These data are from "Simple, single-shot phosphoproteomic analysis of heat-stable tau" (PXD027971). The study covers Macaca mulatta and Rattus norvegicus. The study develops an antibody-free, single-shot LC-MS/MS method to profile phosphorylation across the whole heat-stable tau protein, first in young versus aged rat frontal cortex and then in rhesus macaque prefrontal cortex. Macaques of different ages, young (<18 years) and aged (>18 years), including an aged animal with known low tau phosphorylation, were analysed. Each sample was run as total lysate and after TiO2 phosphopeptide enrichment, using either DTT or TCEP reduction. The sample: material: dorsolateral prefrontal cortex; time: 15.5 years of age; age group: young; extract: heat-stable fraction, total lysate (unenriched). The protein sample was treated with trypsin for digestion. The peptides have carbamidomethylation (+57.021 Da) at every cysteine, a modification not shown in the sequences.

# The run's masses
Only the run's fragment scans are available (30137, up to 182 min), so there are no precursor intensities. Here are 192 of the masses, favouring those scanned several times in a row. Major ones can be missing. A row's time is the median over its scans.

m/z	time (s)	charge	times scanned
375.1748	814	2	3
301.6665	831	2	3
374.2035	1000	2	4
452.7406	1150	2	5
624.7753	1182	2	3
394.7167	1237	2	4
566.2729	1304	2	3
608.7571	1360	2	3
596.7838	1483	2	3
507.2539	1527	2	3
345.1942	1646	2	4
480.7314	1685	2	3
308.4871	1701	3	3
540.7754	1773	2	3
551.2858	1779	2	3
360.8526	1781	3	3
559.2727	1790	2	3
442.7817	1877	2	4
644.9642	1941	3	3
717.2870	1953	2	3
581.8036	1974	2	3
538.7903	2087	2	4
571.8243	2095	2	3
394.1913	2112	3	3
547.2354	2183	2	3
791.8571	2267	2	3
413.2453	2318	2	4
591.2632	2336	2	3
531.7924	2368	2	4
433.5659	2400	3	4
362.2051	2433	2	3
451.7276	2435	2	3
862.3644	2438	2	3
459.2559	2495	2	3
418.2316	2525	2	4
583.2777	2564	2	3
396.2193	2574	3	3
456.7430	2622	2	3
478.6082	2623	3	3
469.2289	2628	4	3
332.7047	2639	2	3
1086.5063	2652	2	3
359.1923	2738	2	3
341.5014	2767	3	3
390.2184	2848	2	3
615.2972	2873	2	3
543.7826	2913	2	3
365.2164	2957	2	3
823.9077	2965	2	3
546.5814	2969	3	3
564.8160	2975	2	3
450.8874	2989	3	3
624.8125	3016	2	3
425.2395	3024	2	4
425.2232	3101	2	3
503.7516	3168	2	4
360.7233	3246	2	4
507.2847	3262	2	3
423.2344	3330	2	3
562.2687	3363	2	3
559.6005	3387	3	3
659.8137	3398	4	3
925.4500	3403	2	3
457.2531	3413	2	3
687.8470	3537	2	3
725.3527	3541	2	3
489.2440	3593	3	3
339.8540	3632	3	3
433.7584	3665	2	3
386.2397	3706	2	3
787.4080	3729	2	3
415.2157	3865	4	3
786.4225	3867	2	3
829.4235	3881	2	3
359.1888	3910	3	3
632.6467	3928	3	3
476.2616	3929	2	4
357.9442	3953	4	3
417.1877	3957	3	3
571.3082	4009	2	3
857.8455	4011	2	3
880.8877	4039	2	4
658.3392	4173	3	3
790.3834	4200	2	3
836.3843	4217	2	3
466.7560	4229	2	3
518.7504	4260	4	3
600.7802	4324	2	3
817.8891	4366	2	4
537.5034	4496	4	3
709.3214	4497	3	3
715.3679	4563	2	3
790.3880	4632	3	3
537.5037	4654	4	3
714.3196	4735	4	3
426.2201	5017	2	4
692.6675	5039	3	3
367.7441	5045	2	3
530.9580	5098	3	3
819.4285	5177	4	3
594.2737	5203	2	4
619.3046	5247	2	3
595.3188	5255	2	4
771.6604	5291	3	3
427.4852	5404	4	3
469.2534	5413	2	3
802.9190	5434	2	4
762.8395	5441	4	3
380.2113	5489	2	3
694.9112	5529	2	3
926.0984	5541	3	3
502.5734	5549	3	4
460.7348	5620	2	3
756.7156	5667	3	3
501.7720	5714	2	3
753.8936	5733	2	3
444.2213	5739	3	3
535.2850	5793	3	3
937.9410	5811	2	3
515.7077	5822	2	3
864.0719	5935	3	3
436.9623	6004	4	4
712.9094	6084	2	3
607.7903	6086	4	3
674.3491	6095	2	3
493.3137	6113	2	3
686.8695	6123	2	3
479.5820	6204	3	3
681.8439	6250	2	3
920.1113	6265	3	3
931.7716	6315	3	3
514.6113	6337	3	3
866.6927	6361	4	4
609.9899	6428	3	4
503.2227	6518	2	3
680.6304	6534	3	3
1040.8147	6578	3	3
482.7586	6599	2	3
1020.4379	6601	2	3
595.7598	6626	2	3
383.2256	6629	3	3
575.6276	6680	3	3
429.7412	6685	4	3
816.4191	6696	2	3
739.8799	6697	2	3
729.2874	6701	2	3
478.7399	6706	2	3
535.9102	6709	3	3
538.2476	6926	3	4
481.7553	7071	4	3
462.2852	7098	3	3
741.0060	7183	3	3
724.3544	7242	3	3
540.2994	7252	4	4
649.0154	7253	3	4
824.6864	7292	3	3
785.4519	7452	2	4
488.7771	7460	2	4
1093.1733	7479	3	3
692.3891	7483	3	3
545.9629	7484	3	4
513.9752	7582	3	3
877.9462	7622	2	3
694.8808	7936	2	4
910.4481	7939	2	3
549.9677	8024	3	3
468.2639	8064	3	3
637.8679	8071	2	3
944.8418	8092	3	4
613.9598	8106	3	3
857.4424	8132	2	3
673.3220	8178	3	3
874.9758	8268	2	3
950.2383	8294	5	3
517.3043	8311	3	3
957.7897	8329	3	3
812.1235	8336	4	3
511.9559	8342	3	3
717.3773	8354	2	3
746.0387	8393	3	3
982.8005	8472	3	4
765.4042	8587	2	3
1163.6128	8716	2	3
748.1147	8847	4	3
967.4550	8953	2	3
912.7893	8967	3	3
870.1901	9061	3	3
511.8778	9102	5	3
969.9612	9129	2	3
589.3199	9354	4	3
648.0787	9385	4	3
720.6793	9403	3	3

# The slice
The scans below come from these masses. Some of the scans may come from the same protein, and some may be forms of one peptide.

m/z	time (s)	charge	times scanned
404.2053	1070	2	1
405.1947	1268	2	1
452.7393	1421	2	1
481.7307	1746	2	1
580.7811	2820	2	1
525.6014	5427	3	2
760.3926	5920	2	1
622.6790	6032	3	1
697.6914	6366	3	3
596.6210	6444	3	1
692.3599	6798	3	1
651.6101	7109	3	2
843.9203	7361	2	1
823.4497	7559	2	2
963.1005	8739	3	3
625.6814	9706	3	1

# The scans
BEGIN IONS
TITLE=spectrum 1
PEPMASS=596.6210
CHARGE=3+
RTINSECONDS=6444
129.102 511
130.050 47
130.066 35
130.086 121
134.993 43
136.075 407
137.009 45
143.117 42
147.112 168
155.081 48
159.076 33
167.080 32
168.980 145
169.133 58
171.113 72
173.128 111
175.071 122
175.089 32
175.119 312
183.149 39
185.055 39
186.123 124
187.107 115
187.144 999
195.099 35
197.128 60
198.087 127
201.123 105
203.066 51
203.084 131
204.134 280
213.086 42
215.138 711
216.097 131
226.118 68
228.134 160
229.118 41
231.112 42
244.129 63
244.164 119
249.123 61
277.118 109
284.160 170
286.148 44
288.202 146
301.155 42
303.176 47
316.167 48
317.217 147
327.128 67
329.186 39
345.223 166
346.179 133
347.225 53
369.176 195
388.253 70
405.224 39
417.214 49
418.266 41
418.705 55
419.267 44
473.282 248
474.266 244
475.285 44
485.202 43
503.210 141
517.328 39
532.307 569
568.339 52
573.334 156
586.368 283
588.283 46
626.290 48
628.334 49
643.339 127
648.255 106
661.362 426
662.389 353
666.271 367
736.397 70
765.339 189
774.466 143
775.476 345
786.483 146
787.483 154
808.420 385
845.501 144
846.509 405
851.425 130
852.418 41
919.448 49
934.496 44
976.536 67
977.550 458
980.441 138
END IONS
Potential peptides: {"DSGKDYVSQFEGSALGK": 0.99}
What each peak is:
  147.112 y1+ +K
  204.134 y2+ +G
  317.217 y3+ +L
  388.253 y4+ +A
  475.285 y5+ +S
  532.307 y6+ +G
  808.420 y8+ +FE
  203.066 b2+ +DS
  503.210 b5+ +GKD
  666.271 b6+ +Y
  765.339 b7+ +V
  980.441 b9+ +SQ
  129.102 y1-H2O+
  130.086 y1-NH3+
  186.123 y2-H2O+
  187.107 y2-NH3+
  643.339 y7-H2O+
  919.448 y9-NH3+
  185.055 b2-H2O+
  485.202 b5-H2O+
  648.255 b6-H2O+
  175.071 a2+
  198.087 int GSA-H2O
  216.097 int GSA
  136.075 Y immonium
Looks chimeric with: TLMALGSVAVTK, charge 2, m/z 595.84; its peaks: b2+ 215.138, b3+ 346.179, b4+ 417.214, y4+ 418.266, y8+ 774.466, y9+ 845.501

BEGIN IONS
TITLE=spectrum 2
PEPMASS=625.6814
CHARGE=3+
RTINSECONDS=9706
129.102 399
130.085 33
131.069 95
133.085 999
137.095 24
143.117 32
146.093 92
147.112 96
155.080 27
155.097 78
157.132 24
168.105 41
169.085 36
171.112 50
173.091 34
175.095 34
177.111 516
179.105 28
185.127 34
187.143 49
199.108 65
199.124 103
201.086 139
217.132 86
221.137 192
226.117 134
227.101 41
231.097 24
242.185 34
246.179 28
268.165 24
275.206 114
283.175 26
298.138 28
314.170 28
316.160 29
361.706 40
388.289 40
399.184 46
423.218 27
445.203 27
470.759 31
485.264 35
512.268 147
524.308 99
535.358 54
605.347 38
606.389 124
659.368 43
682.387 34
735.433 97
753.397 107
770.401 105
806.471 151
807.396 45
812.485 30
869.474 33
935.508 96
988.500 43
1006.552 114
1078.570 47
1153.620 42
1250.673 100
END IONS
Potential peptides: {"TPEALLPFAEAEAFLKK": 0.99}
What each peak is:
  147.112 y1+ +K
  275.206 y2+ +K
  388.289 y3+ +L
  535.358 y4+ +F
  606.389 y5+ +A
  735.433 y6+ +E
  806.471 y7+ +A
  935.508 y8+ +E
  1006.552 y9+ +A
  1153.620 y10+ +F
  1250.673 y11+ +P
  682.387 y12++ +L
  199.108 b2+ +TP
  399.184 b4+ +EA
  512.268 b5+ +L
  869.474 b8+ +LPF
  129.102 y1-H2O+
  130.085 y1-NH3+
  171.112 a2+
  298.138 int PEA
  314.170 int EAL
  445.203 int PFAE
  524.308 int PEALL

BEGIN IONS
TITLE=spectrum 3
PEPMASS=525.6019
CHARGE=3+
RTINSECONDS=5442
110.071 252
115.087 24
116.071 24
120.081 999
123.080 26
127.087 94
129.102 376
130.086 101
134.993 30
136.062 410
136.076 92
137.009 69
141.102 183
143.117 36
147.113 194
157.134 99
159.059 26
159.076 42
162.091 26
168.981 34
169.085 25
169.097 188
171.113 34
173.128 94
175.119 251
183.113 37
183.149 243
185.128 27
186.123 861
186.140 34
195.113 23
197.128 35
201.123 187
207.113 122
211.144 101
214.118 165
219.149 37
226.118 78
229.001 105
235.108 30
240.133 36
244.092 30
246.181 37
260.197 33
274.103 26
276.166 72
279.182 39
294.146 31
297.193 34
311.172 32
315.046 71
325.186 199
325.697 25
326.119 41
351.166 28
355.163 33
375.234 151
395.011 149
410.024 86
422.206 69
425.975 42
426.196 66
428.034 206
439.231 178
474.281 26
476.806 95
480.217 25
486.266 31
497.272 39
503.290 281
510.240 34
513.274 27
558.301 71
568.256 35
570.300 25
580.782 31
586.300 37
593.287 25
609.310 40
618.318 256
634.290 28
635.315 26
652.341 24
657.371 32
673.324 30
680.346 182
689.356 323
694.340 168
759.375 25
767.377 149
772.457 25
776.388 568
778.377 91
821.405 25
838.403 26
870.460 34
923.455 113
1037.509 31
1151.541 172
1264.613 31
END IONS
Potential peptides: {"NVPLNNFSADQVTR": 0.99}
What each peak is:
  175.119 y1+ +R
  276.166 y2+ +T
  375.234 y3+ +V
  503.290 y4+ +Q
  618.318 y5+ +D
  689.356 y6+ +A
  776.388 y7+ +S
  923.455 y8+ +F
  1151.541 y10+ +NN
  214.118 b2+ +NV
  311.172 b3+ +P
  652.341 b6+ +LNN
  486.266 y4-NH3+
  294.146 b3-NH3+
  635.315 b6-NH3+
  186.123 a2+
  159.076 int SA
  173.128 int VT-CO
  183.113 int VT-H2O
  183.149 int PL-CO
  197.128 int VP
  201.123 int VT
  207.113 int FS-CO
  211.144 int PL
  235.108 int FS
  244.092 int DQ
  274.103 int SAD
  325.186 int PLN
  439.231 int PLNN
  586.300 int PLNNF
  120.081 F immonium

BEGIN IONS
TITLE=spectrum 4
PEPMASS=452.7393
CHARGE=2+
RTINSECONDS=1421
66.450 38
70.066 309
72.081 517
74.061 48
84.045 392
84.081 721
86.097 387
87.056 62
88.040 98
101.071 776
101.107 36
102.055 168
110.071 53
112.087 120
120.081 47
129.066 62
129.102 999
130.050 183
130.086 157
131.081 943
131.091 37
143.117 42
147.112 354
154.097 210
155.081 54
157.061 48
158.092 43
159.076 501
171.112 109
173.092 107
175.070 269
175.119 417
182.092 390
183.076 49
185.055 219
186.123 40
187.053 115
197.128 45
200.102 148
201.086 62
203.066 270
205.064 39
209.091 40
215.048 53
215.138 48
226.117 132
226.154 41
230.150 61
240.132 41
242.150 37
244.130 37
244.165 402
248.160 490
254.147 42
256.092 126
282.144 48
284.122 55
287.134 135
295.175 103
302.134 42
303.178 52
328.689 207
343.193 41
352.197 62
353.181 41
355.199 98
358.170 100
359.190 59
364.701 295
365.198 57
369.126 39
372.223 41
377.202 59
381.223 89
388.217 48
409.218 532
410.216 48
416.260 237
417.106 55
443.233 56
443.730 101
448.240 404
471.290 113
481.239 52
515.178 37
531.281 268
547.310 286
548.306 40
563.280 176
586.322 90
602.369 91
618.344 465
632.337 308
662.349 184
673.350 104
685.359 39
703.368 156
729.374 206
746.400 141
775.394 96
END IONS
Potential peptides: {"SAQAVAETK": 0.99}
What each peak is:
  147.112 y1+ +K
  248.160 y2+ +T
  377.202 y3+ +E
  448.240 y4+ +A
  547.310 y5+ +V
  618.344 y6+ +A
  746.400 y7+ +Q
  409.218 y8++ +A
  159.076 b2+ +SA
  287.134 b3+ +Q
  358.170 b4+ +A
  129.102 y1-H2O+
  130.086 y1-NH3+
  230.150 y2-H2O+
  359.190 y3-H2O+
  729.374 y7-NH3+
  364.701 y7-H2O++
  131.081 a2+
  443.730 precursor-H2O++
  242.150 int AVA
  284.122 int AET-H2O
  302.134 int AET
  72.081 V immonium
  74.061 T immonium
  84.045 E-H2O immonium
  84.081 K-NH3 immonium
  101.071 Q immonium
  101.107 K immonium
  102.055 E immonium
  131.091 y1-NH3+ isotope

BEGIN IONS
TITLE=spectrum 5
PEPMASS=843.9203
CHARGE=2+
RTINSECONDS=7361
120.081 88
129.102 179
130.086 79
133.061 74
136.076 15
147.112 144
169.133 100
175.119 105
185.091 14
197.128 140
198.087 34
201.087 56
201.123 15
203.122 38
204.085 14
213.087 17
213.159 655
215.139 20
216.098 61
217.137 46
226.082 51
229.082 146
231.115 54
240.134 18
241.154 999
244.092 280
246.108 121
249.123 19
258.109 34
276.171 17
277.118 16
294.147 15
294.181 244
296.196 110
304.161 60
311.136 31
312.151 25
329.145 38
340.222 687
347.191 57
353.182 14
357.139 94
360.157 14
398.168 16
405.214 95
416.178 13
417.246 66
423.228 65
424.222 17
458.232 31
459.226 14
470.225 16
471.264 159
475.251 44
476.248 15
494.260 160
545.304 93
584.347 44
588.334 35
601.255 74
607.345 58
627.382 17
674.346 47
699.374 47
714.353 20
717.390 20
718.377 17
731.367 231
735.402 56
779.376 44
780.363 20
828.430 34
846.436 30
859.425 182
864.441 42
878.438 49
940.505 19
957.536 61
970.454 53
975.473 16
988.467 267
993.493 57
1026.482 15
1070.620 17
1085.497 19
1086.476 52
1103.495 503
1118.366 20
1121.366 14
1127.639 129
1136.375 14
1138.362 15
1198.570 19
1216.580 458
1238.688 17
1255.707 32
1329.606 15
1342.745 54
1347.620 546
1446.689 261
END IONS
Potential peptides: no confident match

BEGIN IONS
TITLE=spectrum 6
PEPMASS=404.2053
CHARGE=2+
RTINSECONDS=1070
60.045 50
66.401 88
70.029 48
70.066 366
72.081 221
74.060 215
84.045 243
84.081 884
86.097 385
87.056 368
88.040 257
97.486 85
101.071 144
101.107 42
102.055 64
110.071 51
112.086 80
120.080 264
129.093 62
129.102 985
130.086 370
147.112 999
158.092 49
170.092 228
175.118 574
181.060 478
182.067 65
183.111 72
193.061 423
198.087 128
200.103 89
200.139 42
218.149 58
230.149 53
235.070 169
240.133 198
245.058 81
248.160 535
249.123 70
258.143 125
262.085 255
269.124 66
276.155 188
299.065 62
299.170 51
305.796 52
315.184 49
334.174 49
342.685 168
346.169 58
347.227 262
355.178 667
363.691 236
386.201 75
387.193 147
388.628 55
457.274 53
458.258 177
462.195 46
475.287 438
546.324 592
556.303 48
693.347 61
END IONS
Potential peptides: {"NM[Oxidation]AQVTK": 0.99}
What each peak is:
  147.112 y1+ +K
  248.160 y2+ +T
  347.227 y3+ +V
  475.287 y4+ +Q
  546.324 y5+ +A
  262.085 b2+ +NM[Oxidation]
  129.102 y1-H2O+
  130.086 y1-NH3+
  230.149 y2-H2O+
  457.274 y4-H2O+
  458.258 y4-NH3+
  198.087 b2-CH4SO+
  245.058 b2-NH3+
  269.124 b3-CH4SO+
  87.056 a1+
  299.170 int AQV
  72.081 V immonium
  74.060 T immonium
  84.045 Q-NH3 immonium
  84.081 K-NH3 immonium
  101.071 Q immonium
  101.107 K immonium

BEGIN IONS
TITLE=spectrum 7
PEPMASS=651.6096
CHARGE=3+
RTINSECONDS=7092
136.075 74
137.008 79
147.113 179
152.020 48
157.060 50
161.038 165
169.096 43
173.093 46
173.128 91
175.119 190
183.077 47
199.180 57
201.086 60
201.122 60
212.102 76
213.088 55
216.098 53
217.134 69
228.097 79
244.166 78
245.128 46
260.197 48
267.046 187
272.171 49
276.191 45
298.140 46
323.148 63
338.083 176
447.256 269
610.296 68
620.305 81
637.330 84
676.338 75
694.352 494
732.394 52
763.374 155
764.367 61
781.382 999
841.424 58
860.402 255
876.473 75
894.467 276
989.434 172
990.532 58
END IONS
Potential peptides: unknown

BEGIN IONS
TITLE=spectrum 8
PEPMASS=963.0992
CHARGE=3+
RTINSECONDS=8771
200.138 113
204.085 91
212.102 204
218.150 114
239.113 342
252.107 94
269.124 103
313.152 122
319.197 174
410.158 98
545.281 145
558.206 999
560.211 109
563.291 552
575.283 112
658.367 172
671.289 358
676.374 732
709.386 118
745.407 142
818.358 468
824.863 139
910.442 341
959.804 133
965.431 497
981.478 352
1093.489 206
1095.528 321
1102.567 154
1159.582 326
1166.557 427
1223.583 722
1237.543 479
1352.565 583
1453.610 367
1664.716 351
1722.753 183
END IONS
Potential peptides: {"HTGPGILSM[Oxidation]ANAGPNTNGS[Phospho]QFFICTAK": 0.85}
What each peak is:
  218.150 y2+ +AK
  319.197 y3+ +T
  1352.565 y11+
  1453.610 y12+ +T
  1664.716 y14+ +PN
  239.113 b2+ +HT
  563.291 b6+
  676.374 b7+ +L
  910.442 b9+ +SM[Oxidation]
  981.478 b10+ +A
  1095.528 b11+ +N
  1166.557 b12+ +A
  1223.583 b13+ +G
  200.138 y2-H2O+
  575.283 y5-NH3+
  545.281 b6-H2O+
  658.367 b7-H2O+
  1102.567 b12-CH4SO+
  1159.582 b13-CH4SO+
  212.102 int PN
  269.124 int GPN
  313.152 int PNT

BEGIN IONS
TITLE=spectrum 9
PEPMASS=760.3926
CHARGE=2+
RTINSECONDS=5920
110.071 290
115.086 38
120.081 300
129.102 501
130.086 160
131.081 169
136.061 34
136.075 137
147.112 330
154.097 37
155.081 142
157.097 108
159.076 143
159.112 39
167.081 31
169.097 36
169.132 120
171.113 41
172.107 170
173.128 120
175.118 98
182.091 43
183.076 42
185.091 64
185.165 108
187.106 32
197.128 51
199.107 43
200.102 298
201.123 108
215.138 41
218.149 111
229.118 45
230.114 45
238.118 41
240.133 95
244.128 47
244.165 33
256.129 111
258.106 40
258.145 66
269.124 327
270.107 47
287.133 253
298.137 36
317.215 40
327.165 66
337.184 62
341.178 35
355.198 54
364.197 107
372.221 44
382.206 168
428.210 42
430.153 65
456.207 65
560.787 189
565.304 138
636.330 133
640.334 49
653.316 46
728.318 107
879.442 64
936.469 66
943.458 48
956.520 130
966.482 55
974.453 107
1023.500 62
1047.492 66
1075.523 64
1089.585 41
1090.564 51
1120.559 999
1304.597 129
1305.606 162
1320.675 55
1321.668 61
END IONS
Potential peptides: {"QASLPGSGSVAGDFVK": 0.99}
What each peak is:
  147.112 y1+ +K
  565.304 y5+
  636.330 y6+ +A
  879.442 y9+ +GSV
  966.482 y10+ +S
  1023.500 y11+ +G
  1120.559 y12+ +P
  560.787 y12++
  1320.675 y14+ +SL
  200.102 b2+ +QA
  287.133 b3+ +S
  129.102 y1-H2O+
  130.086 y1-NH3+
  182.091 b2-H2O+
  183.076 b2-NH3+
  269.124 b3-H2O+
  270.107 b3-NH3+
  382.206 b4-H2O+
  172.107 a2+
  131.081 int AS-CO
  155.081 int PG
  159.076 int AS
  159.112 int SV-CO
  169.097 int SV-H2O
  171.113 int VA
  173.128 int SL-CO
  187.106 int SV
  201.123 int SL
  240.133 int SVA-H2O
  244.128 int GSV
  258.145 int SVA
  355.198 int SLPG
  120.081 F immonium
  1321.668 y14+ isotope

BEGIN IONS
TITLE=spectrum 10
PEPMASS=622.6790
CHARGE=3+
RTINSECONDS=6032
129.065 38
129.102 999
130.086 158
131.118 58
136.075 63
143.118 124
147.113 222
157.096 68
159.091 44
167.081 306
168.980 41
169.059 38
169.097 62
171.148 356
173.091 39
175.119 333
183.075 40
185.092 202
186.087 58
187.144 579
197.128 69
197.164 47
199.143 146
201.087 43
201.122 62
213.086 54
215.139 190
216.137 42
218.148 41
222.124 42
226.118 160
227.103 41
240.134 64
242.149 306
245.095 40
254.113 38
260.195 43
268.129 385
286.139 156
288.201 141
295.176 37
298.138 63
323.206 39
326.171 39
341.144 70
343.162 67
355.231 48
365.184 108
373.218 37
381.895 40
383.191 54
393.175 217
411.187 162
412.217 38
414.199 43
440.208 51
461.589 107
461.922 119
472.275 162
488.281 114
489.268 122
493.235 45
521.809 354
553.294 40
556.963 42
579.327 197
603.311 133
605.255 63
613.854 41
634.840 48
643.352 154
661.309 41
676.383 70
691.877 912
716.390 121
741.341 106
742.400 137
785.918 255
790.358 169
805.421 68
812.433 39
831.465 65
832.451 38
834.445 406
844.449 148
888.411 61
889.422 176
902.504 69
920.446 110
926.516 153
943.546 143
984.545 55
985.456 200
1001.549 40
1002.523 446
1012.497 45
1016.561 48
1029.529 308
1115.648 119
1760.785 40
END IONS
Potential peptides: {"VVPSTPQDVPAFVRPTR": 0.99}
What each peak is:
  175.119 y1+ +R
  373.218 y3+ +PT
  943.546 y8+
  472.275 y8++
  521.809 y9++ +V
  579.327 y10++ +D
  643.352 y11++ +Q
  691.877 y12++ +P
  742.400 y13++ +T
  785.918 y14++ +S
  834.445 y15++ +P
  199.143 b2+ +VV
  926.516 y8-NH3+
  634.840 y11-NH3++
  1002.523 b10-H2O+
  171.148 a2+
  268.129 int PST-H2O
  286.139 int PST
  341.144 int PQD
  343.162 int QDV
  383.191 int PSTP
  414.199 int STPQ

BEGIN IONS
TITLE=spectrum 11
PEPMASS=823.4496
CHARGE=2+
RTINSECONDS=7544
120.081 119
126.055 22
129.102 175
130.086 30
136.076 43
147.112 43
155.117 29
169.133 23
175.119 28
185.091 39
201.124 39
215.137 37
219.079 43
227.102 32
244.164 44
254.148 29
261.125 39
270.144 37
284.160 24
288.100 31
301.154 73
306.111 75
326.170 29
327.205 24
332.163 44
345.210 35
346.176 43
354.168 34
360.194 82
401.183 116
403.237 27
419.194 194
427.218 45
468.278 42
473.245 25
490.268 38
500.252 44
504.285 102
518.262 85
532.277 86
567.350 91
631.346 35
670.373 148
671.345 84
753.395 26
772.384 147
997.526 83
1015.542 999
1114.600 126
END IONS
Potential peptides: {"LSAM[Oxidation]LVPFTPEVTPK": 0.99}
What each peak is:
  147.112 y1+ +K
  244.164 y2+ +P
  345.210 y3+ +T
  670.373 y6+ +PEV
  1015.542 y9+ +PFT
  1114.600 y10+ +V
  201.124 b2+ +LS
  419.194 b4+ +AM[Oxidation]
  532.277 b5+ +L
  631.346 b6+ +V
  129.102 y1-H2O+
  130.086 y1-NH3+
  997.526 y9-H2O+
  254.148 b3-H2O+
  401.183 b4-H2O+
  468.278 b5-CH4SO+
  567.350 b6-CH4SO+
  504.285 a5+
  219.079 int AM[Oxidation]
  227.102 int PE
  261.125 int M[Oxidation]L
  288.100 int SAM[Oxidation]-H2O
  306.111 int SAM[Oxidation]
  326.170 int PEV
  332.163 int AM[Oxidation]L
  346.176 int PFT
  360.194 int M[Oxidation]LV
  427.218 int TPEV
  120.081 F immonium

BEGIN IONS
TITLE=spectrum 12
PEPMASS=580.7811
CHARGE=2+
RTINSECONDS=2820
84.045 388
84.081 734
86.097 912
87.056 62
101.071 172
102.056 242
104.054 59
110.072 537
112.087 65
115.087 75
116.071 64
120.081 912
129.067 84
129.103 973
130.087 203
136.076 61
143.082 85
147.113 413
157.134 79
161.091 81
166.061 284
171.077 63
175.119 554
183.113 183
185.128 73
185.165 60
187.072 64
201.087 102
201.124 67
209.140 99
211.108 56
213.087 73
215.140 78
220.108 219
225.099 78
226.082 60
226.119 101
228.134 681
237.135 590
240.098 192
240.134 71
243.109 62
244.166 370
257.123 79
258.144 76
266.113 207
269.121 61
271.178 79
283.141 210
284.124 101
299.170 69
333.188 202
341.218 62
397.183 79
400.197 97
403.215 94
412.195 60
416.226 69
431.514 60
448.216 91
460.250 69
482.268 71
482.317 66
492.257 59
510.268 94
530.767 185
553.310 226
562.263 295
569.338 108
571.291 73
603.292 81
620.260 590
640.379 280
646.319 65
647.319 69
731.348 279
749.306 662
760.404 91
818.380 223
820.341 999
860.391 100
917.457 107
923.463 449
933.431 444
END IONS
Potential peptides: {"AGVLAEGDDASR": 0.99}
What each peak is:
  175.119 y1+ +R
  333.188 y3+ +AS
  448.216 y4+ +D
  620.260 y6+ +GD
  749.306 y7+ +E
  820.341 y8+ +A
  933.431 y9+ +L
  129.067 b2+ +AG
  228.134 b3+ +V
  341.218 b4+ +L
  101.071 a2+
  84.045 E-H2O immonium
  86.097 L/I immonium
  102.056 E immonium
  112.087 R-NH3 immonium

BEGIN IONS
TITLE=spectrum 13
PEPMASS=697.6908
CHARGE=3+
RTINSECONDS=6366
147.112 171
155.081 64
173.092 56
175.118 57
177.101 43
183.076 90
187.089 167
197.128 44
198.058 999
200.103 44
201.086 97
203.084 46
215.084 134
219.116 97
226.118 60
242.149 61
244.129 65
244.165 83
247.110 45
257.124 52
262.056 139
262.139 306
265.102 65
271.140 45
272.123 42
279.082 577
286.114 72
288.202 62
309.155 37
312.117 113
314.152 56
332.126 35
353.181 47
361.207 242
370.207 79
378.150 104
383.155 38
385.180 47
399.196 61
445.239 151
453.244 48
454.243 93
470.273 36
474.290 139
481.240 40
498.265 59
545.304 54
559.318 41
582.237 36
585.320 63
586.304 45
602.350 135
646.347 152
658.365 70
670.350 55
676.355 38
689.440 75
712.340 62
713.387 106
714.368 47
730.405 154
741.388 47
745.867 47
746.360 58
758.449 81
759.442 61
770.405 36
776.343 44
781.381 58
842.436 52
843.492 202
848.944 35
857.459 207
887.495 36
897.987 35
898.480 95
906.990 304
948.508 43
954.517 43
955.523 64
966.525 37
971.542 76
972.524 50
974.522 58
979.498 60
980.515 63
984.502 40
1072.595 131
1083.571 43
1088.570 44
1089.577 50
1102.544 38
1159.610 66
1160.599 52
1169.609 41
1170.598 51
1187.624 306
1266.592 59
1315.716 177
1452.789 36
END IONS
Potential peptides: {"MM[Oxidation]VGNNLKDTQLQQIVDK": 0.85, "M[Oxidation]MVGNNLKDTQLQQIVDK": 0.10}
Same sequence; the site is what is uncertain.
What each peak is for the first candidate:
  147.112 y1+ +K
  262.139 y2+ +D
  361.207 y3+ +V
  474.290 y4+ +I
  602.350 y5+ +Q
  730.405 y6+ +Q
  843.492 y7+ +L
  971.542 y8+ +Q
  1072.595 y9+ +T
  1187.624 y10+ +D
  1315.716 y11+ +K
  658.365 y11++
  857.459 y15++
  906.990 y16++ +V
  980.515 y17++ +M[Oxidation]
  279.082 b2+ +MM[Oxidation]
  378.150 b3+ +V
  776.343 b7+
  244.129 y2-H2O+
  585.320 y5-NH3+
  713.387 y6-NH3+
  954.517 y8-NH3+
  1169.609 y10-H2O+
  1170.598 y10-NH3+
  848.944 y15-NH3++
  897.987 y16-H2O++
  898.480 y16-NH3++
  948.508 y17-CH4SO++
  215.084 b2-CH4SO+
  314.152 b3-CH4SO+
  712.340 b7-CH4SO+
  676.355 precursor-CH4SO+++
  219.116 int M[Oxidation]V-CO
  242.149 int QL
  247.110 int M[Oxidation]V
  257.124 int QQ
  271.140 int VGN
  286.114 int GNN
  370.207 int QLQ
  385.180 int VGNN
  399.196 int GNNL
  470.273 int NNLK
  498.265 int QLQQ

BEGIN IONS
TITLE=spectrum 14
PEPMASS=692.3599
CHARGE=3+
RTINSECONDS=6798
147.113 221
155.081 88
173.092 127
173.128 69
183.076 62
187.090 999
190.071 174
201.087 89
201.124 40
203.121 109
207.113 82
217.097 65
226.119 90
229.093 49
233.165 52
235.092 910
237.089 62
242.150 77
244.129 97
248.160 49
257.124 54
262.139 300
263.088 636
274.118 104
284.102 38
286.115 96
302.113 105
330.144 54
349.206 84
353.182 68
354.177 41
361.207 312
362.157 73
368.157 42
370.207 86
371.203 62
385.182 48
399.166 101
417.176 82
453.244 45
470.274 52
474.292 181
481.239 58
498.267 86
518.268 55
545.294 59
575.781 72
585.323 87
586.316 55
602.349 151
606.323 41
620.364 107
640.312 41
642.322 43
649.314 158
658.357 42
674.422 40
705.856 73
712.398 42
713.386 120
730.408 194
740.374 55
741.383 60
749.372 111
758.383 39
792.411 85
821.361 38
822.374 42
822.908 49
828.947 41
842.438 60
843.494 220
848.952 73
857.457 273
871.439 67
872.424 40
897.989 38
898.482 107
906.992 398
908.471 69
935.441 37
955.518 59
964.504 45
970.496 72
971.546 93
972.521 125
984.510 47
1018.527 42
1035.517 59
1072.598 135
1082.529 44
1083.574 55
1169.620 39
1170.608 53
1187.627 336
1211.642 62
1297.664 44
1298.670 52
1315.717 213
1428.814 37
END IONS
Against scan 13, this peptide measures about 15.99 Da lighter. Shared peaks include that scan's y7+, y8+, y9+, y10+, y11+, y11++, y15++ and y16++. Moved by the same mass, divided by the ion's charge: scan 13's b2+ to 263.088, b3+ to 362.157, y17++ to 972.521.
Potential peptides: {"MMVGNNLKDTQLQQIVDK": 0.99}
What each peak is:
  147.113 y1+ +K
  262.139 y2+ +D
  361.207 y3+ +V
  474.292 y4+ +I
  602.349 y5+ +Q
  730.408 y6+ +Q
  843.494 y7+ +L
  971.546 y8+ +Q
  1072.598 y9+ +T
  1187.627 y10+ +D
  1315.717 y11+ +K
  658.357 y11++
  1428.814 y12+ +L
  828.947 y14++ +NN
  857.457 y15++ +G
  906.992 y16++ +V
  972.521 y17++ +M
  263.088 b2+ +MM
  362.157 b3+ +V
  244.129 y2-H2O+
  585.323 y5-NH3+
  712.398 y6-H2O+
  713.386 y6-NH3+
  1169.620 y10-H2O+
  1170.608 y10-NH3+
  848.952 y15-NH3++
  897.989 y16-H2O++
  898.482 y16-NH3++
  235.092 a2+
  229.093 int NN
  242.150 int QL
  257.124 int QQ
  286.115 int GNN
  370.207 int QLQ
  385.182 int VGNN
  470.274 int NNLK
  498.267 int QLQQ

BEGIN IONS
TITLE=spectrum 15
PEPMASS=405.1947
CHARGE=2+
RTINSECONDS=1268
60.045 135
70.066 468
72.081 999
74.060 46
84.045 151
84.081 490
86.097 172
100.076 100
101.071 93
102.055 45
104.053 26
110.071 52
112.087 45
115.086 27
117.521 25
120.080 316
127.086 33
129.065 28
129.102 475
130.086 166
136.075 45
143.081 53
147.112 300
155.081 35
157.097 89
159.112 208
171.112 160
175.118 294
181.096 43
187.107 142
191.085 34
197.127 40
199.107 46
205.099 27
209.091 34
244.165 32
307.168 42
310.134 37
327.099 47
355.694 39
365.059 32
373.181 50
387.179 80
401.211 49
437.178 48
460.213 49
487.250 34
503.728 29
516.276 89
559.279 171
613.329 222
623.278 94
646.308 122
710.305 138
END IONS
Potential peptides: {"VSSVM[Oxidation]DR": 0.90}
What each peak is:
  175.118 y1+ +R
  437.178 y3+ +M[Oxidation]D
  623.278 y5+ +SV
  710.305 y6+ +S
  187.107 b2+ +VS
  373.181 y3-CH4SO+
  559.279 y5-CH4SO+
  646.308 y6-CH4SO+
  159.112 a2+
  60.045 S immonium
  72.081 V immonium
  104.053 M immonium
  112.087 R-NH3 immonium

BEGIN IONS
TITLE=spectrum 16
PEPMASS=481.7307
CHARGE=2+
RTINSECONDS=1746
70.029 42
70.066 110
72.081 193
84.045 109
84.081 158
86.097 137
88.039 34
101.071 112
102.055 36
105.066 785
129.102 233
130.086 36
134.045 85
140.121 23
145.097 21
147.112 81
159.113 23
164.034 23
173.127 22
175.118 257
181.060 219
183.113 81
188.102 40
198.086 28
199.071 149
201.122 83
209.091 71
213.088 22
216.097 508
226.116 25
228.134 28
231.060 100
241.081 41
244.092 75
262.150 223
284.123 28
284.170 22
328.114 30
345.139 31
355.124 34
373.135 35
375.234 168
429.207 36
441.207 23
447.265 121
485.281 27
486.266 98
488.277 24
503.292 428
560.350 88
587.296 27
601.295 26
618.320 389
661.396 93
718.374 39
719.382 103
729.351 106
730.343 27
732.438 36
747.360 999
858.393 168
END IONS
Potential peptides: {"SQEDQLSR": 0.99}
What each peak is:
  175.118 y1+ +R
  262.150 y2+ +S
  375.234 y3+ +L
  503.292 y4+ +Q
  618.320 y5+ +D
  747.360 y6+ +E
  216.097 b2+ +SQ
  345.139 b3+ +E
  485.281 y4-H2O+
  486.266 y4-NH3+
  601.295 y5-NH3+
  729.351 y6-H2O+
  858.393 y7-NH3+
  429.207 y7-H2O++
  198.086 b2-H2O+
  199.071 b2-NH3+
  328.114 b3-NH3+
  188.102 a2+
  173.127 int LS-CO
  183.113 int LS-H2O
  201.122 int LS
  244.092 int DQ
  355.124 int QED-H2O
  373.135 int QED
  84.045 E-H2O immonium
  86.097 L/I immonium
  88.039 D immonium
  101.071 Q immonium
  102.055 E immonium

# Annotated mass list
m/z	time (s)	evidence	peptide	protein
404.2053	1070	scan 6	NM[Oxidation]AQVTK	Uncharacterized protein (G7NQA3)
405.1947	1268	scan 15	VSSVM[Oxidation]DR	Uncharacterized protein (G7NQA3)
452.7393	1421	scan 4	SAQAVAETK	HMGN5
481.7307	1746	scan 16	SQEDQLSR	Uncharacterized protein (G7NQA3)
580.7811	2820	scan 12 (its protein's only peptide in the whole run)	AGVLAEGDDASR	PSD2 (rests on one peptide)
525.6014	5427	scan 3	NVPLNNFSADQVTR	NDUFA2
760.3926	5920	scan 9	QASLPGSGSVAGDFVK	WNK2
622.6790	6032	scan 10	VVPSTPQDVPAFVRPTR	WNK2
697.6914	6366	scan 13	MM[Oxidation]VGNNLKDTQLQQIVDK (site uncertain)	Ppp3r1
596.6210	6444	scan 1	DSGKDYVSQFEGSALGK	APOA1
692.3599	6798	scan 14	MMVGNNLKDTQLQQIVDK	Ppp3r1
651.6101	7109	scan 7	no label	-
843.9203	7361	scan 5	no label	-
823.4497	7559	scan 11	LSAM[Oxidation]LVPFTPEVTPK	HMGN5
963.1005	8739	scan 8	HTGPGILSM[Oxidation]ANAGPNTNGS[Phospho]QFFICTAK	PPIA
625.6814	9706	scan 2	TPEALLPFAEAEAFLKK	MAP7D1

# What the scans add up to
- Scans 4 and 11: 2 peptides of High mobility group nucleosome binding domain 5 (HMGN5, F7G387). These scans cover residues 23-37 and 59-67 of its 289 residues.
- Scans 6, 15 and 16: 3 peptides of Uncharacterized protein (EGK_13128, G7NQA3). These scans cover residues 87-93, 107-113 and 181-188 of its 195 residues.
- Scans 9 and 10: 2 peptides of non-specific serine/threonine protein kinase (WNK2, F6RC61). These scans cover residues 1682-1698 and 1838-1853 of its 2275 residues.